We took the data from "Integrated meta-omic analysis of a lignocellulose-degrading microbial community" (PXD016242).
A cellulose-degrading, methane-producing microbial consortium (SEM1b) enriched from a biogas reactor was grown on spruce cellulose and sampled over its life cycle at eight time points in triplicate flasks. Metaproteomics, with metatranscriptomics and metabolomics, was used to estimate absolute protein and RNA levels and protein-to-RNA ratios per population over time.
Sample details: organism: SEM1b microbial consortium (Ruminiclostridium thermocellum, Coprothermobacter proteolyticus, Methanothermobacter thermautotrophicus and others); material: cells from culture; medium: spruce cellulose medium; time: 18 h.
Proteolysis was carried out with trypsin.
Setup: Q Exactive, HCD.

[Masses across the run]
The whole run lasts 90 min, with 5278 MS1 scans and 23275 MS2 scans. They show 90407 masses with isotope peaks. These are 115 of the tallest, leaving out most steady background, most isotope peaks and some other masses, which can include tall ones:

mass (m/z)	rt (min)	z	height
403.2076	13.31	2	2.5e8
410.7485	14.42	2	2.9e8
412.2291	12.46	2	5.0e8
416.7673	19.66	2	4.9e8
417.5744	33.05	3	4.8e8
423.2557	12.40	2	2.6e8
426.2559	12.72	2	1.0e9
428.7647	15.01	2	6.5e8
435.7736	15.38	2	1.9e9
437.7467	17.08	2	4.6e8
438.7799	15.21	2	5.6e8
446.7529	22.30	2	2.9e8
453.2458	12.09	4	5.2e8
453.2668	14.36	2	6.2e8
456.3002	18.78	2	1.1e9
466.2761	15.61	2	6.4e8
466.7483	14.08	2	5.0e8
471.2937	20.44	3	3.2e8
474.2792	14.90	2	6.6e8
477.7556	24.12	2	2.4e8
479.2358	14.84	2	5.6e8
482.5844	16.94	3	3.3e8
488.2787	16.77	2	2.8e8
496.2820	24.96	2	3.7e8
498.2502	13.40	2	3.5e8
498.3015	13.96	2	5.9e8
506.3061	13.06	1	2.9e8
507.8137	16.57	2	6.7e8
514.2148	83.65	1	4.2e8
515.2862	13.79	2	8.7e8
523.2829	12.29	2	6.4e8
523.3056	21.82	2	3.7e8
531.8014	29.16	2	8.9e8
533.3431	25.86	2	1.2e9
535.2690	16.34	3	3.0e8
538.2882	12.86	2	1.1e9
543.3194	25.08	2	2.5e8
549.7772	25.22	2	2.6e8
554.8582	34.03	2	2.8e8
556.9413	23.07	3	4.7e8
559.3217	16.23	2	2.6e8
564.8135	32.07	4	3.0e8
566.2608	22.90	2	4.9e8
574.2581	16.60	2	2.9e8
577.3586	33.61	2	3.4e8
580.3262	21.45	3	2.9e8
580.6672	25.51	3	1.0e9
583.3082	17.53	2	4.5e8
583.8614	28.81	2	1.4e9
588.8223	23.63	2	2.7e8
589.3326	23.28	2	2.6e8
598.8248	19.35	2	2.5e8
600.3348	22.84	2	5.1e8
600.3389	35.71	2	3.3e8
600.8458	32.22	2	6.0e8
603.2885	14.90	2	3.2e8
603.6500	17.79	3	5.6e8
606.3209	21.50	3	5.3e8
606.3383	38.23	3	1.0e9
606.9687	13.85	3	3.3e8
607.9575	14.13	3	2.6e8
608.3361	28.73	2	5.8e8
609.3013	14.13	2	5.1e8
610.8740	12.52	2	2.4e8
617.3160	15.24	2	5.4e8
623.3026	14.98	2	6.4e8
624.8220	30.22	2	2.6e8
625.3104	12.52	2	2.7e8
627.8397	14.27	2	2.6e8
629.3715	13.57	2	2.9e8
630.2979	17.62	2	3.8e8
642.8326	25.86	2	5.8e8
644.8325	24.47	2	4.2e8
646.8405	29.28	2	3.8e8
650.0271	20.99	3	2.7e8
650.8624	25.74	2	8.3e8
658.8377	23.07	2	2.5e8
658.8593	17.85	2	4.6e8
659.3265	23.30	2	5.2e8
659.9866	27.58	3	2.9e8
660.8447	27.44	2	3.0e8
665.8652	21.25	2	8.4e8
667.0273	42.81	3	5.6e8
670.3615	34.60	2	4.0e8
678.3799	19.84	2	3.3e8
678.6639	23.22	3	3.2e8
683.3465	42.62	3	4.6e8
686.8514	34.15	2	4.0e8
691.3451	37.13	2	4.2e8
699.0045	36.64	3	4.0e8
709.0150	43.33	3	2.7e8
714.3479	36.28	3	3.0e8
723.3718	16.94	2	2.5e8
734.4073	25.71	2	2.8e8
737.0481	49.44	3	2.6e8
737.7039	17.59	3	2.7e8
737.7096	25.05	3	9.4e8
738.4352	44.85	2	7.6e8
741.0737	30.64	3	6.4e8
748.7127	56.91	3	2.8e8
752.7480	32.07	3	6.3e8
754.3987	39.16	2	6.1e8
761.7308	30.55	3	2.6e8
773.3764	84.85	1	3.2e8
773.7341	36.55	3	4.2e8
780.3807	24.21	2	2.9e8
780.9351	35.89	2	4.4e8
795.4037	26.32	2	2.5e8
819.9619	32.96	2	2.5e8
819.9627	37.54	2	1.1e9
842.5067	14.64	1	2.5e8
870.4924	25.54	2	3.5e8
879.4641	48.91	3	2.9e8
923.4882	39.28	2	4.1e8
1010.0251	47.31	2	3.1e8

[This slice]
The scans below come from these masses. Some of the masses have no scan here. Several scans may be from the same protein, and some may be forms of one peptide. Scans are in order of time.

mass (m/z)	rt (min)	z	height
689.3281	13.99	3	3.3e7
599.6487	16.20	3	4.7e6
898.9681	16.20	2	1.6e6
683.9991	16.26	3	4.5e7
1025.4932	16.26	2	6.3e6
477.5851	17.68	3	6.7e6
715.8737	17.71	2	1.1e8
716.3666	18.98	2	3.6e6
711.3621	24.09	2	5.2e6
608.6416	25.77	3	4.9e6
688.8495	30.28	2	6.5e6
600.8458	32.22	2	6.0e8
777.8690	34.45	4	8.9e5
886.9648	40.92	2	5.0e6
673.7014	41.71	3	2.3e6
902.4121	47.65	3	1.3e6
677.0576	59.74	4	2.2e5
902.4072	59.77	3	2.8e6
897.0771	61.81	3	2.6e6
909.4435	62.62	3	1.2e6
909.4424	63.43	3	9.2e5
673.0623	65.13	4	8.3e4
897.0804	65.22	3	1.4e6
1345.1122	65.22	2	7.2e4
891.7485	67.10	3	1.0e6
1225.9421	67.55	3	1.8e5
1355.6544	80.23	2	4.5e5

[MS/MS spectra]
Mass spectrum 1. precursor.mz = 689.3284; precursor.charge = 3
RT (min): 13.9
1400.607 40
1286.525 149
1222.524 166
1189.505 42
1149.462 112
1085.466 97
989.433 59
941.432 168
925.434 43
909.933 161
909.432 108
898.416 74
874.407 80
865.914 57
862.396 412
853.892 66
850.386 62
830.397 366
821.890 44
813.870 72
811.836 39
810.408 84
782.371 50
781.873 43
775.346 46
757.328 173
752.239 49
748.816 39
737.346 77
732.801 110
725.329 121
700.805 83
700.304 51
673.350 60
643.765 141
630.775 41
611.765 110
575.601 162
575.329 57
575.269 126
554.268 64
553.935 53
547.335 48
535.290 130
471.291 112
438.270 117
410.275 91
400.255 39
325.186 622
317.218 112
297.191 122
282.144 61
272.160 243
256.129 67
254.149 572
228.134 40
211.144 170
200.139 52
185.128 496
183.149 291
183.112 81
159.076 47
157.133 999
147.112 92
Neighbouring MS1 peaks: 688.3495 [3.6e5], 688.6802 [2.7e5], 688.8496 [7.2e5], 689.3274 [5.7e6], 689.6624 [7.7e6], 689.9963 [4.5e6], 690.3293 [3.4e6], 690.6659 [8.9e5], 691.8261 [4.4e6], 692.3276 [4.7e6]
Sequences that fit: {"ALSGPINIHC[+71.0371]DHSDAM[+15.9949]GIK": 0.35}
From: Pyruvate synthase subunit PorA (porA, F4LRY4, Tepidanaerobacter acetatoxydans), if the peptide is right
Peak identities: 147.112 is y1 +K; 317.218 is y3 +GI; 535.290 is y5 +AM[+15.9949]; 737.346 is y7 +SD; 874.407 is y8 +H; 989.433 is y9 +D; 941.432 is y17(2+); 185.128 is b2 +AL; 272.160 is b3 +S; 400.255 is y4-CH4SO; 471.291 is y5-CH4SO; 673.350 is y7-CH4SO; 810.408 is y8-CH4SO; 925.434 is y9-CH4SO; 909.432 is y17-CH4SO(2+); 254.149 is b3-H2O; 157.133 is a2; 325.186 is int(PIN); 438.270 is int(PINI); 575.329 is int(PINIH); 909.933 is y17-CH4SO(2+) 13C

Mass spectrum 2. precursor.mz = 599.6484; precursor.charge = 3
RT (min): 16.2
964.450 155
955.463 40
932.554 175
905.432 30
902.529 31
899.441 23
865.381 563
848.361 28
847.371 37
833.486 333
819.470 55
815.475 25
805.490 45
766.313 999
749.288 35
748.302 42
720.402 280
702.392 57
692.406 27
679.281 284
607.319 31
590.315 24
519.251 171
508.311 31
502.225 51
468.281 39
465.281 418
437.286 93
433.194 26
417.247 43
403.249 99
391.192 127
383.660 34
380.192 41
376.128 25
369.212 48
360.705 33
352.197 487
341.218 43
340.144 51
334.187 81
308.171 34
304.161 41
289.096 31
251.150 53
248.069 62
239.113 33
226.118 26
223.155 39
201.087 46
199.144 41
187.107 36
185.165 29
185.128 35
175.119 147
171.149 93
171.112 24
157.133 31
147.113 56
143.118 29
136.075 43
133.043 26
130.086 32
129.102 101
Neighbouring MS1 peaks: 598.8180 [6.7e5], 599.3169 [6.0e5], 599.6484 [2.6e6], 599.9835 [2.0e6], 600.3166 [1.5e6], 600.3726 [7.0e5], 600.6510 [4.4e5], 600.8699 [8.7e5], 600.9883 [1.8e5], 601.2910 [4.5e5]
Sequences that fit: {"ITHIPTGIVVSC[+57.0215]QSER": 0.99}
From: Peptide chain release factor 2 (prfB, A3DCC4, Acetivibrio thermocellus)
Peak identities: 175.119 is y1 +R; 304.161 is y2 +E; 391.192 is y3 +S; 519.251 is y4 +Q; 679.281 is y5 +C[+57.0215]; 340.144 is y5(2+); 766.313 is y6 +S; 383.660 is y6(2+); 865.381 is y7 +V; 433.194 is y7(2+); 964.450 is y8 +V; 352.197 is b3 +ITH; 465.281 is b4 +I; 720.402 is b7 +PTG; 360.705 is b7(2+); 833.486 is b8 +I; 417.247 is b8(2+); 932.554 is b9 +V; 502.225 is y4-NH3; 748.302 is y6-H2O; 749.288 is y6-NH3; 847.371 is y7-H2O; 848.361 is y7-NH3; 334.187 is b3-H2O; 702.392 is b7-H2O; 815.475 is b8-H2O; 437.286 is a4; 692.406 is a7; 805.490 is a8; 143.118 is int(GI-CO); 171.112 is int(GI); 171.149 is int(VV-CO); 187.107 is int(VS); 199.144 is int(VV); 223.155 is int(HI-CO); 239.113 is int(TH); 248.069 is int(SC[+57.0215]); 251.150 is int(HI); 289.096 is int(C[+57.0215]Q); 369.212 is int(IPTG); 376.128 is int(SC[+57.0215]Q); 468.281 is int(PTGIV); 133.043 is Imm-C(cam)

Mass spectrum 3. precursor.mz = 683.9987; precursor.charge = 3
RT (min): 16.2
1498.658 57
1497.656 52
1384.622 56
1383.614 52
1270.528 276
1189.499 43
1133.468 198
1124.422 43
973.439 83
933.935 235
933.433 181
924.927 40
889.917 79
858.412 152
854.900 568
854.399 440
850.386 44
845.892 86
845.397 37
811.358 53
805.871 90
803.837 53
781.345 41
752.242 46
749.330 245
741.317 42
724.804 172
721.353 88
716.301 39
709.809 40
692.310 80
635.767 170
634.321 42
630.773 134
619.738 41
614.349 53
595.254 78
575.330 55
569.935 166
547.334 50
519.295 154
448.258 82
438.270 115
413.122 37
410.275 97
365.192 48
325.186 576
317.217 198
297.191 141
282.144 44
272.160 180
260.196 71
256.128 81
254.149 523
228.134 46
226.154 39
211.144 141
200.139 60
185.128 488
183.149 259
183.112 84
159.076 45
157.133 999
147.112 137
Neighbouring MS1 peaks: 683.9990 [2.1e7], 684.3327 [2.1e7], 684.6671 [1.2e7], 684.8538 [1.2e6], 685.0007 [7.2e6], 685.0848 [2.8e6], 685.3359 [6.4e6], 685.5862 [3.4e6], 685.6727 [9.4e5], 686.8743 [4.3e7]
Sequences that fit: no reliable match

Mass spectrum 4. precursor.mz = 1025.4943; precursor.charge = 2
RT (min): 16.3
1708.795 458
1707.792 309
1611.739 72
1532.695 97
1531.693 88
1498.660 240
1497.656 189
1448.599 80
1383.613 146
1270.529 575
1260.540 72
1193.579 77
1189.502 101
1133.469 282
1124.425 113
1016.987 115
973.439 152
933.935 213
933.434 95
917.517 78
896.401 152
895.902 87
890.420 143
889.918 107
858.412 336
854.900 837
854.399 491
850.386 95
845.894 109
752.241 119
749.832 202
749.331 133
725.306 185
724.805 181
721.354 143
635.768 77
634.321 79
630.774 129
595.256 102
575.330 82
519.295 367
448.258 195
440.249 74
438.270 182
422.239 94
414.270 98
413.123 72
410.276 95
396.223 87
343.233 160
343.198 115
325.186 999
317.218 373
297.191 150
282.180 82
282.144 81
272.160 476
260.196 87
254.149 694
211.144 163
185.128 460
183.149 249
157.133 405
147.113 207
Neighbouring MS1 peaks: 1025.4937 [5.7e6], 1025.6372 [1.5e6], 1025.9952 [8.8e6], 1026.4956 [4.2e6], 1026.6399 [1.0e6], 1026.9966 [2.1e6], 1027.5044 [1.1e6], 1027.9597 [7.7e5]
Sequences that fit: {"ALSGPINIHC[+71.0371]DHSDAMGIK": 0.55}
From: Pyruvate synthase subunit PorA (porA, F4LRY4, Tepidanaerobacter acetatoxydans), if the peptide is right
Peak identities: 147.113 is y1 +K; 260.196 is y2 +I; 317.218 is y3 +G; 448.258 is y4 +M; 519.295 is y5 +A; 634.321 is y6 +D; 721.354 is y7 +S; 858.412 is y8 +H; 973.439 is y9 +D; 889.918 is y16(2+); 933.434 is y17(2+) +S; 185.128 is b2 +AL; 272.160 is b3 +S; 1531.693 is b14; 895.902 is b17(2+) +AMG; 254.149 is b3-H2O; 157.133 is a2; 1016.987 is precursor-NH3(2+); 325.186 is int(PIN); 438.270 is int(PINI); 575.330 is int(PINIH); 890.420 is y16(2+) 13C; 896.401 is b17(2+) 13C; 1532.695 is b14 13C

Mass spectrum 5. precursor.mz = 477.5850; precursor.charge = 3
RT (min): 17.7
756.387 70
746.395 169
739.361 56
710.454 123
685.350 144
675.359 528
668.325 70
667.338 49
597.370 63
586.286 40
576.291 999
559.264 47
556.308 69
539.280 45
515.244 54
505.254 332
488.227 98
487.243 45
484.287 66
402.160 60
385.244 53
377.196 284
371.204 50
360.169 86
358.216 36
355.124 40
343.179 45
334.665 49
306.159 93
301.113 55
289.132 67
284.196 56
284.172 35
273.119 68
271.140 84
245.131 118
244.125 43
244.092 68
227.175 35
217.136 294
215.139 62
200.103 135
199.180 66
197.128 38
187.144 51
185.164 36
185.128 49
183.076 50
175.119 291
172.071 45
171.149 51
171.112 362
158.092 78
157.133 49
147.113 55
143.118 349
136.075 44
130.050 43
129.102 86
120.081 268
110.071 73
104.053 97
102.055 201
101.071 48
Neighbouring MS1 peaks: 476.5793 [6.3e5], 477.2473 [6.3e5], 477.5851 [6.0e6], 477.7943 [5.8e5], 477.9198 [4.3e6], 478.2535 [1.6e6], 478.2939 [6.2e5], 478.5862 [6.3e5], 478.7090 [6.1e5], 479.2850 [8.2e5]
Sequences that fit: {"VALTGNEAVAQAMR": 0.99}
From: Pyruvate synthase subunit PorA (porA, F4LRY4, Tepidanaerobacter acetatoxydans)
Peak identities: 175.119 is y1 +R; 306.159 is y2 +M; 377.196 is y3 +A; 505.254 is y4 +Q; 576.291 is y5 +A; 675.359 is y6 +V; 746.395 is y7 +A; 171.112 is b2 +VA; 284.196 is b3 +L; 385.244 is b4 +T; 556.308 is b6 +GN; 685.350 is b7 +E; 756.387 is b8 +A; 158.092 is y1-NH3; 289.132 is y2-NH3; 360.169 is y3-NH3; 487.243 is y4-H2O; 488.227 is y4-NH3; 559.264 is y5-NH3; 515.244 is y10-NH3(2+); 539.280 is b6-NH3; 667.338 is b7-H2O; 668.325 is b7-NH3; 739.361 is b8-NH3; 143.118 is a2; 157.133 is int(AL-CO); 172.071 is int(GN); 185.128 is int(AL); 187.144 is int(LT-CO); 197.128 is int(LT-H2O); 200.103 is int(AQ); 215.139 is int(LT); 244.092 is int(NE); 271.140 is int(AQA); 273.119 is int(TGN); 301.113 is int(GNE); 402.160 is int(TGNE); 101.071 is Imm-Q; 102.055 is Imm-E; 104.053 is Imm-M

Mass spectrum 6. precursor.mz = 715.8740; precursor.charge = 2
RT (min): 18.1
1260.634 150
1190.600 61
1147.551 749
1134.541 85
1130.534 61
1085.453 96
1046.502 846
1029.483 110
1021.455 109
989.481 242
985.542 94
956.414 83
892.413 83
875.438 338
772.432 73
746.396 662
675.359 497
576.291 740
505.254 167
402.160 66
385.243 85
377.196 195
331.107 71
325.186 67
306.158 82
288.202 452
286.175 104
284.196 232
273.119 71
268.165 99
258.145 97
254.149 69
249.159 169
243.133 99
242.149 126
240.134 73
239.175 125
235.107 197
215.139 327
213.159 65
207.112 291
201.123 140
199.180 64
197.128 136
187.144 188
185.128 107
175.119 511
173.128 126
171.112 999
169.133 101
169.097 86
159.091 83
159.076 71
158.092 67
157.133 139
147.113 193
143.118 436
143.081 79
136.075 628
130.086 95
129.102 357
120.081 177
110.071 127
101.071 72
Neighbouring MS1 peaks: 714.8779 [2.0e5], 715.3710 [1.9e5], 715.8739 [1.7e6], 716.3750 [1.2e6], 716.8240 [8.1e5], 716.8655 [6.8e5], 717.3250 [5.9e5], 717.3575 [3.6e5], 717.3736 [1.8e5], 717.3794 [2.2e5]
Same neutral mass as scan 5, at another charge and at about the same time. Recurring here: that scan's b4, y1, y2, y3, y4, y5, y6 and y7.
Sequences that fit: {"VALTGNEAVAQAMR": 0.99}
From: Pyruvate synthase subunit PorA (porA, F4LRY4, Tepidanaerobacter acetatoxydans)
Peak identities: 175.119 is y1 +R; 306.158 is y2 +M; 377.196 is y3 +A; 505.254 is y4 +Q; 576.291 is y5 +A; 675.359 is y6 +V; 746.396 is y7 +A; 875.438 is y8 +E; 989.481 is y9 +N; 1046.502 is y10 +G; 1147.551 is y11 +T; 1260.634 is y12 +L; 171.112 is b2 +VA; 284.196 is b3 +L; 385.243 is b4 +T; 158.092 is y1-NH3; 1029.483 is y10-NH3; 143.118 is a2; 157.133 is int(AL-CO); 159.076 is int(TG); 185.128 is int(AL); 187.144 is int(LT-CO); 197.128 is int(LT-H2O); 215.139 is int(LT); 242.149 is int(AVA); 268.165 is int(ALT-H2O); 273.119 is int(TGN); 286.175 is int(ALT); 402.160 is int(TGNE); 101.071 is Imm-Q

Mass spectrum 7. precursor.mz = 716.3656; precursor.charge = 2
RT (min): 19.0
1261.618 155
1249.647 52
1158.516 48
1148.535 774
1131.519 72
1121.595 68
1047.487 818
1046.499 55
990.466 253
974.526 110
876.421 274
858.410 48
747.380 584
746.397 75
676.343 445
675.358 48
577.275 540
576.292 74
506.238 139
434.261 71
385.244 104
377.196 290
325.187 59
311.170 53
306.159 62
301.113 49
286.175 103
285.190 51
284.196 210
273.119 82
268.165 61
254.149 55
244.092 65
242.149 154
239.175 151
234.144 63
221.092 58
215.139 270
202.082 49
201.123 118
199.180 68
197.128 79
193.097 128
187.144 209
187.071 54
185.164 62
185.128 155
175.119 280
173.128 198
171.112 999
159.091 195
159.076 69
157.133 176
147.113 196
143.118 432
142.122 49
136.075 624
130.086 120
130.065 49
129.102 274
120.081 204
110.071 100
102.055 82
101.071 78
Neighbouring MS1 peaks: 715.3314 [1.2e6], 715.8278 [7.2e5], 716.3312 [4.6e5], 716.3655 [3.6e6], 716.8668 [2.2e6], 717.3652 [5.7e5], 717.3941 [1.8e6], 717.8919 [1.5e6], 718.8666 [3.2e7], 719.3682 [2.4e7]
Relative to scan 6, this peptide measures about 0.98 Da heavier. Recurring here: scan 6's b2, b3, b4, y1, y2 and y3. Moved by the same mass: scan 6's y4 to 506.238, y5 to 577.275, y6 to 676.343, y7 to 747.380, y8 to 876.421.
Sequences that fit: {"VALTGNEAVAQ[+0.9840]AMR": 0.99}
From: Pyruvate synthase subunit PorA (porA, F4LRY4, Tepidanaerobacter acetatoxydans)
Peak identities: 175.119 is y1 +R; 306.159 is y2 +M; 377.196 is y3 +A; 506.238 is y4 +Q[+0.9840]; 577.275 is y5 +A; 676.343 is y6 +V; 747.380 is y7 +A; 876.421 is y8 +E; 990.466 is y9 +N; 1047.487 is y10 +G; 1148.535 is y11 +T; 1261.618 is y12 +L; 171.112 is b2 +VA; 284.196 is b3 +L; 385.244 is b4 +T; 858.410 is y8-H2O; 143.118 is a2; 157.133 is int(AL-CO); 159.076 is int(TG); 185.128 is int(AL); 187.144 is int(LT-CO); 197.128 is int(LT-H2O); 215.139 is int(LT); 242.149 is int(AVA); 244.092 is int(NE); 268.165 is int(ALT-H2O); 273.119 is int(TGN); 286.175 is int(ALT); 301.113 is int(GNE); 102.055 is Imm-E

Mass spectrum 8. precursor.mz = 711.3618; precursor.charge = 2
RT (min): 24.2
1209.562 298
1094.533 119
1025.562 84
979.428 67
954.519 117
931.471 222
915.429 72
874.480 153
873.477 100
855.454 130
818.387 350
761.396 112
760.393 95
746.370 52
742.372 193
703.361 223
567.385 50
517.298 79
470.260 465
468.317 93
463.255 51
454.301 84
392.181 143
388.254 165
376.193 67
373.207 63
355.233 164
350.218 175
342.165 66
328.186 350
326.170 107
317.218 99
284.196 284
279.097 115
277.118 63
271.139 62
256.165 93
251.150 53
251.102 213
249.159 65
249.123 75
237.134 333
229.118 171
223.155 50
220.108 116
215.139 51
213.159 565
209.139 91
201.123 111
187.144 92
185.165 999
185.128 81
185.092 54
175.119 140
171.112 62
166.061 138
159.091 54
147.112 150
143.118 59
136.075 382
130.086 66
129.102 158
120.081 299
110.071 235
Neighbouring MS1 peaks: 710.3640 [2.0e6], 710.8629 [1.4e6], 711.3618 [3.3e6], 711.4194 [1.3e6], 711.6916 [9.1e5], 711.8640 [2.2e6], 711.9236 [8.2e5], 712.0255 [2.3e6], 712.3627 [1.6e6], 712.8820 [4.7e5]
Sequences that fit: {"VLDYLDGEEAGIK": 0.99}
From: Peptide chain release factor 2 (prfB, A3DCC4, Acetivibrio thermocellus)
Peak identities: 147.112 is y1 +K; 317.218 is y3 +GI; 388.254 is y4 +A; 517.298 is y5 +E; 703.361 is y7 +GE; 818.387 is y8 +D; 931.471 is y9 +L; 1094.533 is y10 +Y; 1209.562 is y11 +D; 213.159 is b2 +VL; 328.186 is b3 +D; 129.102 is y1-H2O; 130.086 is y1-NH3; 185.165 is a2; 143.118 is int(GI-CO); 171.112 is int(GI); 201.123 is int(LD-CO); 229.118 is int(LD); 251.102 is int(DY-CO); 279.097 is int(DY); 392.181 is int(LDY); 136.075 is Imm-Y
Probable co-eluting peptide: IVALAVIGSQPPEK, 2+, precursor 711.42. Ions: 284.196 is b3; 373.207 is y3; 468.317 is b5; 470.260 is y4; 567.385 is b6; 742.372 is y7; 855.454 is y8; 954.519 is y9; 1025.562 is y10

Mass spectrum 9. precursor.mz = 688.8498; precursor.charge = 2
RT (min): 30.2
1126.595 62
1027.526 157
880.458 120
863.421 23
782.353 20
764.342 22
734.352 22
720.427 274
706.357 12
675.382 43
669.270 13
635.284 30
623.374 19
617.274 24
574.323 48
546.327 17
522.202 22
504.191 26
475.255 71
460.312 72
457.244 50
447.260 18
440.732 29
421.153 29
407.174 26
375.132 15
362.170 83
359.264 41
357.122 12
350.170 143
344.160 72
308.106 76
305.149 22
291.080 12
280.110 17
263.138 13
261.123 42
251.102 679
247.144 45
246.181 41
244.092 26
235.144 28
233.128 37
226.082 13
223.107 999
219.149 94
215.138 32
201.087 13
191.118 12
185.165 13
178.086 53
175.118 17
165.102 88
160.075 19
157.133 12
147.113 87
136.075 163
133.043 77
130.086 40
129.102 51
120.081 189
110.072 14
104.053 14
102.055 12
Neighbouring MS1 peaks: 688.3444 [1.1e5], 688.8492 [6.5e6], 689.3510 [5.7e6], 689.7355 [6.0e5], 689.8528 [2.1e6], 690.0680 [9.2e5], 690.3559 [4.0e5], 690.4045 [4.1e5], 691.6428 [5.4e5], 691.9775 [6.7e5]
Sequences that fit: {"SYVFC[+57.0215]PYTLVK": 0.99}
From: Peptide chain release factor 2 (prfB, A3DCC4, Acetivibrio thermocellus)
Peak identities: 147.113 is y1 +K; 246.181 is y2 +V; 359.264 is y3 +L; 460.312 is y4 +T; 623.374 is y5 +Y; 720.427 is y6 +P; 880.458 is y7 +C[+57.0215]; 440.732 is y7(2+); 1027.526 is y8 +F; 1126.595 is y9 +V; 251.102 is b2 +SY; 350.170 is b3 +V; 129.102 is y1-H2O; 130.086 is y1-NH3; 223.107 is a2; 215.138 is int(TL); 219.149 is int(VF-CO); 233.128 is int(PY-CO); 235.144 is int(YV-CO); 247.144 is int(VF); 261.123 is int(PY); 263.138 is int(YV); 280.110 is int(FC[+57.0215]-CO); 308.106 is int(FC[+57.0215]); 344.160 is int(PYT-H2O); 362.170 is int(PYT); 407.174 is int(VFC[+57.0215]); 421.153 is int(C[+57.0215]PY); 475.255 is int(PYTL); 522.202 is int(C[+57.0215]PYT); 574.323 is int(PYTLV); 120.081 is Imm-F; 133.043 is Imm-C(cam); 136.075 is Imm-Y

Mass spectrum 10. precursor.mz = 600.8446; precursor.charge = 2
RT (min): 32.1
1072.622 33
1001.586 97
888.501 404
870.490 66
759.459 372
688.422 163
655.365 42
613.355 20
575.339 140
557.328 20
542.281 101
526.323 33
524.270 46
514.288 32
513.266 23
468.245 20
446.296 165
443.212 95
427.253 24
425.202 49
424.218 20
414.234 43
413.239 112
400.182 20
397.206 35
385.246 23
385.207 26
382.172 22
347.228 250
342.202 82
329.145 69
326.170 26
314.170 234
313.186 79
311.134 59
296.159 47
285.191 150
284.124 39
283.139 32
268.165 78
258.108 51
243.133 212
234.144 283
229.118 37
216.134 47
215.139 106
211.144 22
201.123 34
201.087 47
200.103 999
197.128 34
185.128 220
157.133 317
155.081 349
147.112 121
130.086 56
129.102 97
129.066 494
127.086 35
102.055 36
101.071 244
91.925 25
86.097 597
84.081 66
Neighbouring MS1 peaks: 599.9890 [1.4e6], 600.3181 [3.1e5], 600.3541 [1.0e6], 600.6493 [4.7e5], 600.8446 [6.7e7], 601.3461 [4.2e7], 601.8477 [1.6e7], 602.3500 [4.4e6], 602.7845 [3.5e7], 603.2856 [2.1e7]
Sequences that fit: {"QIAEAIRGNTK": 0.45, "QAIEAIRGNTK": 0.10}
These differ by one swap of neighbours.
From: cysteine desulfurase (COPRO5265_0210, B5Y732, Coprothermobacter proteolyticus), if the peptide is right
Peak identities for the first candidate: 147.112 is y1 +K; 575.339 is y5; 688.422 is y6 +I; 759.459 is y7 +A; 888.501 is y8 +E; 1072.622 is y10 +IA; 313.186 is b3 +QIA; 513.266 is b5 +EA; 129.102 is y1-H2O; 130.086 is y1-NH3; 557.328 is y5-H2O; 870.490 is y8-H2O; 296.159 is b3-NH3; 424.218 is b4-H2O; 425.202 is b4-NH3; 101.071 is a1; 285.191 is a3; 84.081 is Imm-K-NH3; 86.097 is Imm-L/I; 102.055 is Imm-E

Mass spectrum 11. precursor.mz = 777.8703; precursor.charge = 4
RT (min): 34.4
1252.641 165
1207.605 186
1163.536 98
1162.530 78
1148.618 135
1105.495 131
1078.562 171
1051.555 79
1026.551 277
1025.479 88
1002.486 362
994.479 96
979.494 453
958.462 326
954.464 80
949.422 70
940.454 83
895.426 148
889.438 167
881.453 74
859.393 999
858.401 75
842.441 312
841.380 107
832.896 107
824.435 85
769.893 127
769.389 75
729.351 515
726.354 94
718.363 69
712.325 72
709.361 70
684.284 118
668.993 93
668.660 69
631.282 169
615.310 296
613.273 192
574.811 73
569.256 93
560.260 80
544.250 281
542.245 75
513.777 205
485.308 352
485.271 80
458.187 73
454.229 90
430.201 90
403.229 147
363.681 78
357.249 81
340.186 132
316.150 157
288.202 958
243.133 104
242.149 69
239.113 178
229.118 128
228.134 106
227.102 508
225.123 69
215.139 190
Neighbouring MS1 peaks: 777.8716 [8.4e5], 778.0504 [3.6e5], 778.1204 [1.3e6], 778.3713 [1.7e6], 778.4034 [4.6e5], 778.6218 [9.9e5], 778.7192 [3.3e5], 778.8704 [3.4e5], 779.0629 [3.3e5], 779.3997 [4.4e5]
Sequences that fit: {"HTSFASLDVM[+15.9949]PELNDDIEVHINPDDLR": 0.99}
From: Peptide chain release factor 2 (prfB, A3DCC4, Acetivibrio thermocellus)
Peak identities: 288.202 is y2 +LR; 403.229 is y3 +D; 615.310 is y5 +PD; 729.351 is y6 +N; 842.441 is y7 +I; 979.494 is y8 +H; 1078.562 is y9 +V; 1207.605 is y10 +E; 718.363 is y12(2+) +DI; 832.896 is y14(2+) +ND; 889.438 is y15(2+) +L; 1002.486 is y17(2+) +PE; 668.660 is y17(3+); 239.113 is b2 +HT; 544.250 is b5 +SFA; 631.282 is b6 +S; 859.393 is b8 +LD; 430.201 is b8(2+); 958.462 is b9 +V; 1105.495 is b10 +M[+15.9949]; 712.325 is y6-NH3; 709.361 is y12-H2O(2+); 613.273 is b6-H2O; 726.354 is b7-H2O; 363.681 is b7-H2O(2+); 841.380 is b8-H2O; 940.454 is b9-H2O; 215.139 is int(EL-CO); 225.123 is int(EL-H2O); 227.102 is int(PE); 228.134 is int(LN); 229.118 is int(LD); 243.133 is int(EL); 316.150 is int(SLD); 340.186 is int(PEL); 454.229 is int(PELN); 458.187 is int(LNDD); 569.256 is int(PELND); 684.284 is int(PELNDD); 668.993 is y17(3+) 13C

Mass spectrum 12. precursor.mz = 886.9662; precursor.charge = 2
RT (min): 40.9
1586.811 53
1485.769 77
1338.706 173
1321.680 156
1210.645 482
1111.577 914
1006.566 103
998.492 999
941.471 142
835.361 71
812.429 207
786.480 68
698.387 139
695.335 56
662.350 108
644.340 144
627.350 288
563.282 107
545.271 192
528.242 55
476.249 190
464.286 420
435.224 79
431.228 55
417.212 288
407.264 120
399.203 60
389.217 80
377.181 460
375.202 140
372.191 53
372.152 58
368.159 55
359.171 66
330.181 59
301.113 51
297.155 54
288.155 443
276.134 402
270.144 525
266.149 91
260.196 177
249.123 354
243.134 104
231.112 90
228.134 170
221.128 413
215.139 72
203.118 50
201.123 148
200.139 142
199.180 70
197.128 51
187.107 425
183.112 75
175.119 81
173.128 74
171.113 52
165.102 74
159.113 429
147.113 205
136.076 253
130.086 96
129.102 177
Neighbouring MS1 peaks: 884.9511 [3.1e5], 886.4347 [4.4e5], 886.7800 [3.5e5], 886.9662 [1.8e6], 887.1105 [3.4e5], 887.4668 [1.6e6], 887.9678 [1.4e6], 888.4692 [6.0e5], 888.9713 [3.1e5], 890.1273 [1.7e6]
Sequences that fit: {"SVTFQVIGENAYGFLK": 0.99}
From: Peptide chain release factor 2 (prfB, A3DCC4, Acetivibrio thermocellus)
Peak identities: 147.113 is y1 +K; 260.196 is y2 +L; 407.264 is y3 +F; 464.286 is y4 +G; 627.350 is y5 +Y; 698.387 is y6 +A; 812.429 is y7 +N; 941.471 is y8 +E; 998.492 is y9 +G; 1111.577 is y10 +I; 1210.645 is y11 +V; 1338.706 is y12 +Q; 1485.769 is y13 +F; 1586.811 is y14 +T; 187.107 is b2 +SV; 288.155 is b3 +T; 435.224 is b4 +F; 563.282 is b5 +Q; 662.350 is b6 +V; 129.102 is y1-H2O; 130.086 is y1-NH3; 1321.680 is y12-NH3; 270.144 is b3-H2O; 417.212 is b4-H2O; 545.271 is b5-H2O; 644.340 is b6-H2O; 159.113 is a2; 171.113 is int(IG); 173.128 is int(VT-CO); 183.112 is int(VT-H2O); 200.139 is int(QV-CO); 201.123 is int(VT); 221.128 is int(TF-CO); 228.134 is int(QV); 231.112 is int(TF-H2O); 249.123 is int(TF); 276.134 is int(FQ); 301.113 is int(GEN); 359.171 is int(TFQ-H2O); 368.159 is int(YGF); 372.152 is int(GENA); 375.202 is int(FQV); 377.181 is int(TFQ); 476.249 is int(VTFQ); 136.076 is Imm-Y

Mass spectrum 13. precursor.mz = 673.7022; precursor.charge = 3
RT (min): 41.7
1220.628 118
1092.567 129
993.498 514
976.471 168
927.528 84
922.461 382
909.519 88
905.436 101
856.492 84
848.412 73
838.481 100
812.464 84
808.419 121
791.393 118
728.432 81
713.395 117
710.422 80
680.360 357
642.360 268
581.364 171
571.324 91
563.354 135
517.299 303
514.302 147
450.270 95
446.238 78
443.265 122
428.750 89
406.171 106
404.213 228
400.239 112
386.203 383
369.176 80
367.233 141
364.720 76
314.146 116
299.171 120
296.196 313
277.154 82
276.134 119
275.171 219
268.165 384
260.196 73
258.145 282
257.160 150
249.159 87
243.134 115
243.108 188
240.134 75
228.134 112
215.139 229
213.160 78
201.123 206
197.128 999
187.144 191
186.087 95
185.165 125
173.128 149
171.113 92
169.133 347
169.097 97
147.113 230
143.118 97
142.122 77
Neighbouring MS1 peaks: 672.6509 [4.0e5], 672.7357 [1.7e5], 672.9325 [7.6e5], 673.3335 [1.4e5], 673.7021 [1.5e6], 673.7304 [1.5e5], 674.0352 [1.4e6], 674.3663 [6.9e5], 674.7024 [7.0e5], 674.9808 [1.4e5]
Sequences that fit: {"LTAPVVFAGAVANQYLEQK": 0.99}
From: Chorismate synthase (aroC, L7VJL0, Thermoclostridium stercorarium)
Peak identities: 147.113 is y1 +K; 275.171 is y2 +Q; 404.213 is y3 +E; 517.299 is y4 +L; 680.360 is y5 +Y; 808.419 is y6 +Q; 922.461 is y7 +N; 993.498 is y8 +A; 1092.567 is y9 +V; 1220.628 is y11 +GA; 215.139 is b2 +LT; 581.364 is b6; 728.432 is b7 +F; 856.492 is b9 +AG; 927.528 is b10 +A; 257.160 is y2-H2O; 258.145 is y2-NH3; 386.203 is y3-H2O; 791.393 is y6-NH3; 905.436 is y7-NH3; 976.471 is y8-NH3; 197.128 is b2-H2O; 268.165 is b3-H2O; 563.354 is b6-H2O; 710.422 is b7-H2O; 838.481 is b9-H2O; 909.519 is b10-H2O; 187.144 is a2; 143.118 is int(AV-CO); 169.097 is int(AP); 171.113 is int(AV); 186.087 is int(AN); 228.134 is int(GAV); 243.108 is int(NQ); 243.134 is int(LE); 249.159 is int(YL-CO); 276.134 is int(FAG); 277.154 is int(YL); 296.196 is int(PVV); 299.171 is int(AGAV); 314.146 is int(ANQ); 367.233 is int(APVV); 406.171 is int(NQY); 443.265 is int(PVVF); 514.302 is int(PVVFA); 571.324 is int(PVVFAG)

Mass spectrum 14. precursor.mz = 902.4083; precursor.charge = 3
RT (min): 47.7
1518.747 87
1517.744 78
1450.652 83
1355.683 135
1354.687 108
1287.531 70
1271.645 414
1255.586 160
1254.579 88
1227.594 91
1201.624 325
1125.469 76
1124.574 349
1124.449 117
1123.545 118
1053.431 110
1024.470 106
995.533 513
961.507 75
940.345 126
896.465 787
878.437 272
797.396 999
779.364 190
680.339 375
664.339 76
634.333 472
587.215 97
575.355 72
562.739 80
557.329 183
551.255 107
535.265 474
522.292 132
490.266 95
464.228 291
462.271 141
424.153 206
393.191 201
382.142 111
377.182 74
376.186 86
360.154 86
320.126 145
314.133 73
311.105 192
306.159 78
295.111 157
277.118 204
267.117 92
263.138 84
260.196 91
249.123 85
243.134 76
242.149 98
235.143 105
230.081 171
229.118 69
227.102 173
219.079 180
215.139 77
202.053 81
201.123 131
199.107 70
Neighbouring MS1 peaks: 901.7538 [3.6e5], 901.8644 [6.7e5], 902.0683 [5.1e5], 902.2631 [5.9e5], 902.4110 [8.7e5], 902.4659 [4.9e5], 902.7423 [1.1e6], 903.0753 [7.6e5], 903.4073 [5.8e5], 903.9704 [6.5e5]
Sequences that fit: {"AM[+15.9949]TC[+57.0215]TSSQGLAYM[+15.9949]FEVVYVAASMR": 0.99}
From: Pyruvate synthase subunit PorA (porA, F4LRY4, Tepidanaerobacter acetatoxydans)
Peak identities: 306.159 is y2 +MR; 393.191 is y3 +S; 464.228 is y4 +A; 535.265 is y5 +A; 634.333 is y6 +V; 797.396 is y7 +Y; 896.465 is y8 +V; 995.533 is y9 +V; 1124.574 is y10 +E; 1271.645 is y11 +F; 219.079 is b2 +AM[+15.9949]; 320.126 is b3 +T; 940.345 is b9; 1053.431 is b10 +L; 1287.531 is b12 +AY; 1354.687 is y12-CH4SO; 1517.744 is y13-CH4SO; 201.123 is int(EV-CO); 229.118 is int(EV); 235.143 is int(VY-CO); 242.149 is int(GLA); 249.123 is int(FE-CO); 263.138 is int(VY); 267.117 is int(M[+15.9949]F-CO); 277.118 is int(FE); 295.111 is int(M[+15.9949]F); 311.105 is int(YM[+15.9949]); 376.186 is int(FEV); 382.142 is int(AYM[+15.9949]); 424.153 is int(M[+15.9949]FE); 587.215 is int(YM[+15.9949]FE); 1355.683 is y12-CH4SO 13C; 1518.747 is y13-CH4SO 13C

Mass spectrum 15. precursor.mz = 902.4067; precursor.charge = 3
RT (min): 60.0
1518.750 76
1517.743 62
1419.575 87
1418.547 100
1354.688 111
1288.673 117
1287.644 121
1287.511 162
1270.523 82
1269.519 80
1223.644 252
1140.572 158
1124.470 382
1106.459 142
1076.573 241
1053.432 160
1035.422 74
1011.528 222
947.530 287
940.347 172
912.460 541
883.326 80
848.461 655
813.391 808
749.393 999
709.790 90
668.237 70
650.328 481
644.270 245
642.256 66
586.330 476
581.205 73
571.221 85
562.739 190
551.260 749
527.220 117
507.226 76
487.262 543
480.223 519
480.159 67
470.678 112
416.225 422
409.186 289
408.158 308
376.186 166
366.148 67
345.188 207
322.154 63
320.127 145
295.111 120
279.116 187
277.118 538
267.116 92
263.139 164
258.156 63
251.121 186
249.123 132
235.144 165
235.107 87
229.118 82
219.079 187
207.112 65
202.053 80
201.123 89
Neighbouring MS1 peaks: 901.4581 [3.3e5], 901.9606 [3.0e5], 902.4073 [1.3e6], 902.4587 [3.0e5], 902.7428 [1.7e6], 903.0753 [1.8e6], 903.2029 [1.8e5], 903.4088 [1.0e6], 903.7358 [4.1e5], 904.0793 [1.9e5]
Same precursor as scan 14, but 12 min later. A modification may sit on another residue here, which would move the fragments between the two sites. Recurring here: that scan's b2, b3, b9 and b10.
Sequences that fit: {"AM[+15.9949]TC[+57.0215]TSSQGLAYMFEVVYVAASM[+15.9949]R": 0.99}
From: Pyruvate synthase subunit PorA (porA, F4LRY4, Tepidanaerobacter acetatoxydans)
Peak identities: 322.154 is y2 +M[+15.9949]R; 409.186 is y3 +S; 480.223 is y4 +A; 551.260 is y5 +A; 650.328 is y6 +V; 813.391 is y7 +Y; 912.460 is y8 +V; 1011.528 is y9 +V; 1140.572 is y10 +E; 1287.644 is y11 +F; 219.079 is b2 +AM[+15.9949]; 320.127 is b3 +T; 480.159 is b4 +C[+57.0215]; 581.205 is b5 +T; 668.237 is b6 +S; 883.326 is b8 +SQ; 940.347 is b9 +G; 1053.432 is b10 +L; 1124.470 is b11 +A; 258.156 is y2-CH4SO; 345.188 is y3-CH4SO; 416.225 is y4-CH4SO; 487.262 is y5-CH4SO; 586.330 is y6-CH4SO; 749.393 is y7-CH4SO; 848.461 is y8-CH4SO; 947.530 is y9-CH4SO; 1076.573 is y10-CH4SO; 1223.644 is y11-CH4SO; 1354.688 is y12-CH4SO; 1517.743 is y13-CH4SO; 1035.422 is b10-H2O; 1106.459 is b11-H2O; 1269.519 is b12-H2O; 201.123 is int(EV-CO); 207.112 is int(AY-CO); 229.118 is int(EV); 235.107 is int(AY); 235.144 is int(VY-CO); 249.123 is int(FE-CO); 251.121 is int(MF-CO); 263.139 is int(VY); 267.116 is int(YM-CO); 277.118 is int(FE); 279.116 is int(MF); 295.111 is int(YM); 366.148 is int(AYM); 376.186 is int(FEV); 408.158 is int(MFE); 507.226 is int(MFEV); 571.221 is int(YMFE); 1270.523 is b12-H2O 13C; 1518.750 is y13-CH4SO 13C

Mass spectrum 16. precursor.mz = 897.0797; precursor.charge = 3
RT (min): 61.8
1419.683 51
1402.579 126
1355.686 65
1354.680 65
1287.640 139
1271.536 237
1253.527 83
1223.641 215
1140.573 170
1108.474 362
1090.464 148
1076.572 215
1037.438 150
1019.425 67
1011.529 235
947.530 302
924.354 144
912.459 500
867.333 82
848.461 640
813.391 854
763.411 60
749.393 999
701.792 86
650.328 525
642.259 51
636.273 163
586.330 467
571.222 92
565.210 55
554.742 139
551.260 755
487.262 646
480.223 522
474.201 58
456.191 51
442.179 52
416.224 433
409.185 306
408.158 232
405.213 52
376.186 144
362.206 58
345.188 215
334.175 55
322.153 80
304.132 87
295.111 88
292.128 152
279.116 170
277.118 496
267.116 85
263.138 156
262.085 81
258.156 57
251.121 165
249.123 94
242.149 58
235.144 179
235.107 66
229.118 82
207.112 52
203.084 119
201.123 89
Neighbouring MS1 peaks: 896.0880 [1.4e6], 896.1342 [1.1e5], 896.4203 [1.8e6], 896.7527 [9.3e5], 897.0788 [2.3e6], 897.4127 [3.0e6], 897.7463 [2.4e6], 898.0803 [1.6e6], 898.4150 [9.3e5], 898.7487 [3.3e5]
Against scan 15, the neutral mass is about 15.98 Da lighter. Shared peaks include scan 15's y4, y5, y6, y7, y8, y9, y10 and y11. Moved by the same mass: that scan's b5 to 565.210, b8 to 867.333, b9 to 924.354, b10 to 1037.438, b11 to 1108.474.
Sequences that fit: {"AMTC[+57.0215]TSSQGLAYMFEVVYVAASM[+15.9949]R": 0.99}
From: Pyruvate synthase subunit PorA (porA, F4LRY4, Tepidanaerobacter acetatoxydans)
Peak identities: 322.153 is y2 +M[+15.9949]R; 409.185 is y3 +S; 480.223 is y4 +A; 551.260 is y5 +A; 650.328 is y6 +V; 813.391 is y7 +Y; 912.459 is y8 +V; 1011.529 is y9 +V; 1140.573 is y10 +E; 1287.640 is y11 +F; 203.084 is b2 +AM; 304.132 is b3 +T; 565.210 is b5 +C[+57.0215]T; 867.333 is b8 +SSQ; 924.354 is b9 +G; 1037.438 is b10 +L; 1108.474 is b11 +A; 1271.536 is b12 +Y; 1402.579 is b13 +M; 258.156 is y2-CH4SO; 345.188 is y3-CH4SO; 416.224 is y4-CH4SO; 487.262 is y5-CH4SO; 586.330 is y6-CH4SO; 749.393 is y7-CH4SO; 848.461 is y8-CH4SO; 947.530 is y9-CH4SO; 1076.572 is y10-CH4SO; 1223.641 is y11-CH4SO; 1354.680 is y12-CH4SO; 1019.425 is b10-H2O; 1090.464 is b11-H2O; 1253.527 is b12-H2O; 201.123 is int(EV-CO); 207.112 is int(AY-CO); 229.118 is int(EV); 235.107 is int(AY); 235.144 is int(VY-CO); 242.149 is int(GLA); 249.123 is int(FE-CO); 251.121 is int(MF-CO); 262.085 is int(TC[+57.0215]); 263.138 is int(VY); 267.116 is int(YM-CO); 277.118 is int(FE); 279.116 is int(MF); 295.111 is int(YM); 334.175 is int(YVA); 362.206 is int(VVY); 376.186 is int(FEV); 405.213 is int(GLAY); 408.158 is int(MFE); 442.179 is int(YMF); 571.222 is int(YMFE); 1355.686 is y12-CH4SO 13C

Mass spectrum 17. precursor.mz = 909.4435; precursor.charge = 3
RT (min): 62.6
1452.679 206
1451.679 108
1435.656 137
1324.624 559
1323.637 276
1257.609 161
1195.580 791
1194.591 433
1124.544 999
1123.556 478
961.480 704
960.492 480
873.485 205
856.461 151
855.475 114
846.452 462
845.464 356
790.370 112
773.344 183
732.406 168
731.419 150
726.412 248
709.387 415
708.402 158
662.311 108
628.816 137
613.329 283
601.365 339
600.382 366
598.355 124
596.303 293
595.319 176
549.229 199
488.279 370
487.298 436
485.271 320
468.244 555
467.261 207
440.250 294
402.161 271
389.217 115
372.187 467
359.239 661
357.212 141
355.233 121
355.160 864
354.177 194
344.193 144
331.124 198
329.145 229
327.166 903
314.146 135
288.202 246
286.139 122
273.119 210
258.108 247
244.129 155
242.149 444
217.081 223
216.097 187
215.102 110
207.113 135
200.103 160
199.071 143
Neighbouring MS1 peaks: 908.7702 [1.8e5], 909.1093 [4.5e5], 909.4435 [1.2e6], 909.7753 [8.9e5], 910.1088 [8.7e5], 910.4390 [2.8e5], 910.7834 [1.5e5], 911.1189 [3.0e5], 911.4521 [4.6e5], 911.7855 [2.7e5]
Sequences that fit: {"QAGVIQLFSEN[+0.9840]AQEAYDNM[+15.9949]IQAIR": 0.15, "QAGVIQLFSENAQEAYDNM[+15.9949]IQAIR isolated at M+1": 0.10, "Q[+0.9840]AGVIQLFSENAQEAYDNM[+15.9949]IQAIR": 0.10, "QAGVIQLFSENAQEAYDN[+0.9840]M[+15.9949]IQAIR": 0.10}
A deamidated peptide is hard to tell from a heavier isotope of the unmodified one.
From: Pyruvate synthase subunit PorA (porA, F4LRY4, Tepidanaerobacter acetatoxydans), if the peptide is right
Peak identities for the first candidate: 288.202 is y2 +IR; 359.239 is y3 +A; 487.298 is y4 +Q; 600.382 is y5 +I; 200.103 is b2 +QA

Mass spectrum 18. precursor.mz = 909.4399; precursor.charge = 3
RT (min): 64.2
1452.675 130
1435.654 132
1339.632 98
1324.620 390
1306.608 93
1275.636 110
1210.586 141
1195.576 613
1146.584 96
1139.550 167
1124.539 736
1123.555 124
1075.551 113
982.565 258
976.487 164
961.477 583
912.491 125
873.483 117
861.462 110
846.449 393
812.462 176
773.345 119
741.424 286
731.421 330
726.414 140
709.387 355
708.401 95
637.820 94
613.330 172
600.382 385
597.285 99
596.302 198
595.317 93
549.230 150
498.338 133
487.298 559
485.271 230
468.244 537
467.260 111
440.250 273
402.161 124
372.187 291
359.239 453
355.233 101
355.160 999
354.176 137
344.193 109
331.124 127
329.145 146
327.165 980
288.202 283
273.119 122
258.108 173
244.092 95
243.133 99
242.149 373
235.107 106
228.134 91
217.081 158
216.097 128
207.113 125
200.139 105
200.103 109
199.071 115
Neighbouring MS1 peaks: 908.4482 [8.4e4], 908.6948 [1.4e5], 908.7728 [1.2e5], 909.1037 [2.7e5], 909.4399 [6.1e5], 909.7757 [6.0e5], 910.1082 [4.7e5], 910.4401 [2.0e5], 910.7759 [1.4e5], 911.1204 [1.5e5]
Sequences that fit: {"Q[+0.9840]AGVIQLFSENAQEAYDNM[+15.9949]IQAIR": 0.40, "QAGVIQ[+0.9840]LFSENAQEAYDNM[+15.9949]IQAIR": 0.20, "QAGVIQLFSENAQ[+0.9840]EAYDNM[+15.9949]IQAIR": 0.10, "QAGVIQLFSEN[+0.9840]AQEAYDNM[+15.9949]IQAIR": 0.10}
The site of the modification is ambiguous.
From: Pyruvate synthase subunit PorA (porA, F4LRY4, Tepidanaerobacter acetatoxydans)
Peak identities for the first candidate: 288.202 is y2 +IR; 359.239 is y3 +A; 487.298 is y4 +Q; 600.382 is y5 +I; 861.462 is y7 +NM[+15.9949]; 976.487 is y8 +D; 1139.550 is y9 +Y; 1210.586 is y10 +A; 1339.632 is y11 +E; 258.108 is b3 +Q[+0.9840]AG; 912.491 is y8-CH4SO; 1075.551 is y9-CH4SO; 1146.584 is y10-CH4SO; 597.285 is y10-NH3(2+); 1275.636 is y11-CH4SO

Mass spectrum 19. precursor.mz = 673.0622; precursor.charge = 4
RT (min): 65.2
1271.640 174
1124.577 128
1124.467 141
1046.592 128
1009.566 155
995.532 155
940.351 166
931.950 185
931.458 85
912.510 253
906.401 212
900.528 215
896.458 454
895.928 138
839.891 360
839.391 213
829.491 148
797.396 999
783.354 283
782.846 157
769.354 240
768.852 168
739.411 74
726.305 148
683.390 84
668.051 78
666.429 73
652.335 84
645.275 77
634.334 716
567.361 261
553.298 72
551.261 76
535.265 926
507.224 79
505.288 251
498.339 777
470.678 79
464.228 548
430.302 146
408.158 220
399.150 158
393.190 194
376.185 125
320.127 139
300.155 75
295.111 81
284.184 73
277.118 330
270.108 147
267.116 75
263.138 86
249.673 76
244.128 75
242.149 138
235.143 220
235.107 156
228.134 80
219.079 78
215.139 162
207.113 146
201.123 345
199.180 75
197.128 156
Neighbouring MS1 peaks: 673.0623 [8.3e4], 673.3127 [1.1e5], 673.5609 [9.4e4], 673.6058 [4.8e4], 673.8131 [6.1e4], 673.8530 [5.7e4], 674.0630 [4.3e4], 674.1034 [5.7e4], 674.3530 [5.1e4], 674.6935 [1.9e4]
Against scan 15, this peptide measures about 15.98 Da lighter. Shared peaks include that scan's b2, b3, b9 and b11. Shifted by that mass: that scan's y7 to 797.396, y9 to 995.532, y10 to 1124.577, y11 to 1271.640.
Sequences that fit: {"AM[+15.9949]TC[+57.0215]TSSQGLAYMFEVVYVAASMR": 0.99}
From: Pyruvate synthase subunit PorA (porA, F4LRY4, Tepidanaerobacter acetatoxydans)
Peak identities: 393.190 is y3 +SMR; 464.228 is y4 +A; 535.265 is y5 +A; 634.334 is y6 +V; 797.396 is y7 +Y; 896.458 is y8 +V; 995.532 is y9 +V; 1124.577 is y10 +E; 1271.640 is y11 +F; 219.079 is b2 +AM[+15.9949]; 320.127 is b3 +T; 940.351 is b9; 1124.467 is b11 +LA; 242.149 is int(GLA); 376.185 is int(FEV); 408.158 is int(MFE); 507.224 is int(MFEV)

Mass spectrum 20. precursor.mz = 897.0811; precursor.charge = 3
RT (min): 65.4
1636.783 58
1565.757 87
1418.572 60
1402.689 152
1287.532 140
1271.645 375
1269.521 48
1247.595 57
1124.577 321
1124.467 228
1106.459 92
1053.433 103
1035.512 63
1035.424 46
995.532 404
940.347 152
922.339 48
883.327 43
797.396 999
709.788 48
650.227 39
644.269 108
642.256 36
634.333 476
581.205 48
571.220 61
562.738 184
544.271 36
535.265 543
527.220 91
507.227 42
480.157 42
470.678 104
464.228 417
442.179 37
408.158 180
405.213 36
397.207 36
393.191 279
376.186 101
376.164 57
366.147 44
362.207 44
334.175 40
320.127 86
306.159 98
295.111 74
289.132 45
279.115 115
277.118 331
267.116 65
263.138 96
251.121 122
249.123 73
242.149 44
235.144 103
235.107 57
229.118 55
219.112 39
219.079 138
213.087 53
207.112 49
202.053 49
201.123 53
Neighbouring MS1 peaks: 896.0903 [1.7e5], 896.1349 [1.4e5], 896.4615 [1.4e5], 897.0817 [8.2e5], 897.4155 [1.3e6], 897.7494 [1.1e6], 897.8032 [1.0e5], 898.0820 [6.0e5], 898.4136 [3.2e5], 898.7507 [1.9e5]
The same neutral mass as scan 19, in a different charge state and at about the same time. Shared peaks include that scan's y3, y4, y5, y6, y7, y9, y10 and y11.
Sequences that fit: {"AM[+15.9949]TC[+57.0215]TSSQGLAYMFEVVYVAASMR": 0.90}
From: Pyruvate synthase subunit PorA (porA, F4LRY4, Tepidanaerobacter acetatoxydans)
Peak identities: 306.159 is y2 +MR; 393.191 is y3 +S; 464.228 is y4 +A; 535.265 is y5 +A; 634.333 is y6 +V; 797.396 is y7 +Y; 995.532 is y9 +VV; 1124.577 is y10 +E; 1271.645 is y11 +F; 1402.689 is y12 +M; 1565.757 is y13 +Y; 1636.783 is y14 +A; 219.079 is b2 +AM[+15.9949]; 320.127 is b3 +T; 480.157 is b4 +C[+57.0215]; 581.205 is b5 +T; 883.327 is b8 +SSQ; 940.347 is b9 +G; 1053.433 is b10 +L; 1124.467 is b11 +A; 1287.532 is b12 +Y; 1418.572 is b13 +M; 289.132 is y2-NH3; 376.164 is y3-NH3; 650.227 is b6-H2O; 922.339 is b9-H2O; 1035.424 is b10-H2O; 1106.459 is b11-H2O; 1269.521 is b12-H2O; 201.123 is int(EV-CO); 207.112 is int(AY-CO); 229.118 is int(EV); 235.107 is int(AY); 235.144 is int(VY-CO); 242.149 is int(GLA); 249.123 is int(FE-CO); 251.121 is int(MF-CO); 263.138 is int(VY); 267.116 is int(YM-CO); 277.118 is int(FE); 279.115 is int(MF); 295.111 is int(YM); 334.175 is int(YVA); 362.207 is int(VVY); 366.147 is int(AYM); 376.186 is int(FEV); 405.213 is int(GLAY); 408.158 is int(MFE); 442.179 is int(YMF); 507.227 is int(MFEV); 571.220 is int(YMFE)

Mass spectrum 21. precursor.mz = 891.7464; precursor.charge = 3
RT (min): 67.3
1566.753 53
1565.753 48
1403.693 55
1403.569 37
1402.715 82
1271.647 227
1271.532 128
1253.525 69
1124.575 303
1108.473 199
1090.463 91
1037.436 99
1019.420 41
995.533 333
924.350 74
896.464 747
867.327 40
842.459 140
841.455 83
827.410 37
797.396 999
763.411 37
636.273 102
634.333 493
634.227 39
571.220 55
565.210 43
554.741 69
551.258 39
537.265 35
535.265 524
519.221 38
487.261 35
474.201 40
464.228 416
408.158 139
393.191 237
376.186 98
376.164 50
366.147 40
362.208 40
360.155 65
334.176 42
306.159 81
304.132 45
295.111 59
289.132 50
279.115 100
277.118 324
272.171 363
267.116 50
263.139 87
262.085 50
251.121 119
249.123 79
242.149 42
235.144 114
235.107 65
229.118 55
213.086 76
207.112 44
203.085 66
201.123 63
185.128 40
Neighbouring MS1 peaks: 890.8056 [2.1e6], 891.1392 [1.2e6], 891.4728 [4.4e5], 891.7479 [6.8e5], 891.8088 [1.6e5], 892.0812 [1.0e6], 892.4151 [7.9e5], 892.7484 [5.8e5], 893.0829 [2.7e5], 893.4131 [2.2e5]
Against scan 16, this peptide measures about 16.00 Da lighter. The peaks in common include that scan's b2, b3, b5, b8, b9, b10, b11 and b12. Moved by the same mass: scan 16's y2 to 306.159, y3 to 393.191, y4 to 464.228, y5 to 535.265, y6 to 634.333.
Sequences that fit: {"AMTC[+57.0215]TSSQGLAYMFEVVYVAASMR": 0.99}
From: Pyruvate synthase subunit PorA (porA, F4LRY4, Tepidanaerobacter acetatoxydans)
Peak identities: 306.159 is y2 +MR; 393.191 is y3 +S; 464.228 is y4 +A; 535.265 is y5 +A; 634.333 is y6 +V; 797.396 is y7 +Y; 896.464 is y8 +V; 995.533 is y9 +V; 1124.575 is y10 +E; 1271.647 is y11 +F; 1565.753 is y13 +YM; 203.085 is b2 +AM; 304.132 is b3 +T; 565.210 is b5 +C[+57.0215]T; 867.327 is b8 +SSQ; 924.350 is b9 +G; 1037.436 is b10 +L; 1108.473 is b11 +A; 1271.532 is b12 +Y; 289.132 is y2-NH3; 376.164 is y3-NH3; 634.227 is b6-H2O; 1019.420 is b10-H2O; 1090.463 is b11-H2O; 1253.525 is b12-H2O; 185.128 is int(LA); 201.123 is int(EV-CO); 207.112 is int(AY-CO); 229.118 is int(EV); 235.107 is int(AY); 235.144 is int(VY-CO); 242.149 is int(GLA); 249.123 is int(FE-CO); 251.121 is int(MF-CO); 262.085 is int(TC[+57.0215]); 263.139 is int(VY); 267.116 is int(YM-CO); 277.118 is int(FE); 279.115 is int(MF); 295.111 is int(YM); 334.176 is int(YVA); 362.208 is int(VVY); 366.147 is int(AYM); 376.186 is int(FEV); 408.158 is int(MFE); 571.220 is int(YMFE); 1566.753 is y13 13C

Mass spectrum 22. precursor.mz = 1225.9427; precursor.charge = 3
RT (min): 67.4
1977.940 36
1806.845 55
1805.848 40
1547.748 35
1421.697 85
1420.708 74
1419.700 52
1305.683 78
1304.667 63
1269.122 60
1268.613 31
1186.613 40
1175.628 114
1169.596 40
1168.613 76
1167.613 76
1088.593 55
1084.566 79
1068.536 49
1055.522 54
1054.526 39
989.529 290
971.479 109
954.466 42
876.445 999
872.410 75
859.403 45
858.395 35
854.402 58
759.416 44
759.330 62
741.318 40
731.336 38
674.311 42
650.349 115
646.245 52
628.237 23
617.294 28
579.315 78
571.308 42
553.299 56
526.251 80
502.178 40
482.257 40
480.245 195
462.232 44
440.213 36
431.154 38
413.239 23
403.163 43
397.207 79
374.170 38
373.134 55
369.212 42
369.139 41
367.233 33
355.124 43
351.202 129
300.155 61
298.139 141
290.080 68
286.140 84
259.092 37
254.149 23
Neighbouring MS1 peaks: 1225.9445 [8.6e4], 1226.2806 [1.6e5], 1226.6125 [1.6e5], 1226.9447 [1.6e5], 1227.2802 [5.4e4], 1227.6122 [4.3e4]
Sequences that fit: {"LVSQWEDLITLC[+57.0215]ELGIEEQDESVIPEAVEGFK": 0.90}
From: Peptide chain release factor 2 (prfB, A3DCC4, Acetivibrio thermocellus)
Peak identities: 351.202 is y3 +GFK; 480.245 is y4 +E; 579.315 is y5 +V; 650.349 is y6 +A; 876.445 is y8 +PE; 989.529 is y9 +I; 1088.593 is y10 +V; 1175.628 is y11 +S; 1304.667 is y12 +E; 1419.700 is y13 +D; 1547.748 is y14 +Q; 1805.848 is y16 +EE; 858.395 is b7; 971.479 is b8 +L; 1084.566 is b9 +I; 462.232 is y4-H2O; 954.466 is b8-NH3; 1167.613 is b10-H2O; 259.092 is int(EE); 286.140 is int(VEG); 290.080 is int(C[+57.0215]E); 298.139 is int(PEA); 300.155 is int(ELG); 355.124 is int(EQD-H2O); 373.134 is int(EQD); 397.207 is int(PEAV); 403.163 is int(LC[+57.0215]E); 413.239 is int(ELGI); 431.154 is int(WED); 502.178 is int(EEQD); 526.251 is int(PEAVE); 1168.613 is b10-H2O 13C; 1420.708 is y13 13C; 1806.845 is y16 13C

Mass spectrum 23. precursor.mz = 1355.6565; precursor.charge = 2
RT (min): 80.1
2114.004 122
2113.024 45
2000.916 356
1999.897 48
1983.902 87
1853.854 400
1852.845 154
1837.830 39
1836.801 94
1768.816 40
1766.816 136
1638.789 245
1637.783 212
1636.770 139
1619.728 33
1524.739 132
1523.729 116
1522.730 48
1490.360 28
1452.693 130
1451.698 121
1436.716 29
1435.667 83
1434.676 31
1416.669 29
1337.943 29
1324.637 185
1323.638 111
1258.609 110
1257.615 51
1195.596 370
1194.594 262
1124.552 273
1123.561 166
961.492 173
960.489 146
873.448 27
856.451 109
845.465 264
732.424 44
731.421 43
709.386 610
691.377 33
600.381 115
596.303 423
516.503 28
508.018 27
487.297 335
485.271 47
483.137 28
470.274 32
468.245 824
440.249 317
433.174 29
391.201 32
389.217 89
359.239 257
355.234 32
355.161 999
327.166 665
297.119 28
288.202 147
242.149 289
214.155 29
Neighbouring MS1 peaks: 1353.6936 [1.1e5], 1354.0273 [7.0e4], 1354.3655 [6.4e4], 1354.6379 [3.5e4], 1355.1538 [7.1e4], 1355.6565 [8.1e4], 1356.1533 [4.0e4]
Sequences that fit: {"QAGVIQLFSEN[+0.9840]AQEAYDNMIQAIR": 0.55, "QAGVIQLFSENAQ[+0.9840]EAYDNMIQAIR": 0.35}
The site of the modification is ambiguous.
From: Pyruvate synthase subunit PorA (porA, F4LRY4, Tepidanaerobacter acetatoxydans)
Peak identities for the first candidate: 288.202 is y2 +IR; 359.239 is y3 +A; 487.297 is y4 +Q; 600.381 is y5 +I; 731.421 is y6 +M; 845.465 is y7 +N; 960.489 is y8 +D; 1123.561 is y9 +Y; 1194.594 is y10 +A; 1323.638 is y11 +E; 1451.698 is y12 +Q; 1522.730 is y13 +A; 1637.783 is y14 +N[+0.9840]; 1766.816 is y15 +E; 1853.854 is y16 +S; 2000.916 is y17 +F; 2114.004 is y18 +L; 470.274 is y4-NH3; 1434.676 is y12-NH3; 1619.728 is y14-H2O; 1836.801 is y16-NH3; 1983.902 is y17-NH3; 355.234 is int(IQL); 389.217 is int(QLF); 961.492 is y8 13C; 1195.596 is y10 13C; 1452.693 is y12 13C; 1638.789 is y14 13C

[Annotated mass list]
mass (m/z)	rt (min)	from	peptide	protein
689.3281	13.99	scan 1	ALSGPINIHC[+71.0371]DHSDAM[+15.9949]GIK (only a guess)	porA, if the peptide is right
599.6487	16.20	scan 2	ITHIPTGIVVSC[+57.0215]QSER	prfB
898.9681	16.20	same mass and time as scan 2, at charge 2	ITHIPTGIVVSC[+57.0215]QSER	prfB
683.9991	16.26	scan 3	unlabelled	-
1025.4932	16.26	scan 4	ALSGPINIHC[+71.0371]DHSDAMGIK (uncertain)	porA, if the peptide is right
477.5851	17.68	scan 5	VALTGNEAVAQAMR	porA
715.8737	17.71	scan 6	VALTGNEAVAQAMR	porA
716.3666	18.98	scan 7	VALTGNEAVAQ[+0.9840]AMR	porA
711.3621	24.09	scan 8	VLDYLDGEEAGIK	prfB
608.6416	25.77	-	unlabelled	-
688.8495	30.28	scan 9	SYVFC[+57.0215]PYTLVK	prfB
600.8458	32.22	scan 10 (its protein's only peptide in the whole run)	QIAEAIRGNTK (only a guess)	cysteine desulfurase (B5Y732), if the peptide is right (rests on one peptide)
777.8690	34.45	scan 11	HTSFASLDVM[+15.9949]PELNDDIEVHINPDDLR	prfB
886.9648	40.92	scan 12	SVTFQVIGENAYGFLK	prfB
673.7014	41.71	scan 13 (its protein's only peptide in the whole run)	LTAPVVFAGAVANQYLEQK	aroC (rests on one peptide)
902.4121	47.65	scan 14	AM[+15.9949]TC[+57.0215]TSSQGLAYM[+15.9949]FEVVYVAASMR	porA
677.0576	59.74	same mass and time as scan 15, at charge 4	AM[+15.9949]TC[+57.0215]TSSQGLAYMFEVVYVAASM[+15.9949]R	porA
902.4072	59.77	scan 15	AM[+15.9949]TC[+57.0215]TSSQGLAYMFEVVYVAASM[+15.9949]R	porA
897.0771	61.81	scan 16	AMTC[+57.0215]TSSQGLAYMFEVVYVAASM[+15.9949]R	porA
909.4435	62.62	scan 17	QAGVIQLFSEN[+0.9840]AQEAYDNM[+15.9949]IQAIR (only a guess)	porA, if the peptide is right
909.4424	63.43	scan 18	Q[+0.9840]AGVIQLFSENAQEAYDNM[+15.9949]IQAIR (site uncertain)	porA
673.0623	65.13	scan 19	AM[+15.9949]TC[+57.0215]TSSQGLAYMFEVVYVAASMR	porA
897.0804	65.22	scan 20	AM[+15.9949]TC[+57.0215]TSSQGLAYMFEVVYVAASMR	porA
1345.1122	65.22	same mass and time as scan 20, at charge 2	AM[+15.9949]TC[+57.0215]TSSQGLAYMFEVVYVAASMR	porA
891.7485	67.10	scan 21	AMTC[+57.0215]TSSQGLAYMFEVVYVAASMR	porA
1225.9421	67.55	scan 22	LVSQWEDLITLC[+57.0215]ELGIEEQDESVIPEAVEGFK	prfB
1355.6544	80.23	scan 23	QAGVIQLFSEN[+0.9840]AQEAYDNMIQAIR (site uncertain)	porA

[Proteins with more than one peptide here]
- Scans 2, 8, 9, 11, 12 and 22: 6 peptides of Peptide chain release factor 2 (prfB, A3DCC4, Acetivibrio thermocellus). These scans cover residues 55-86, 147-175, 196-222, 245-260 and 307-317 of its 357 residues.
- Scans 5, 6, 7, 14, 15, 16, 18, 19, 20, 21 and 23: 3 peptides of Pyruvate synthase subunit PorA (porA, F4LRY4, Tepidanaerobacter acetatoxydans). These scans cover residues 5-18, 76-99 and 129-152 of its 393 residues. Scans 1, 4 and 17 may belong here too.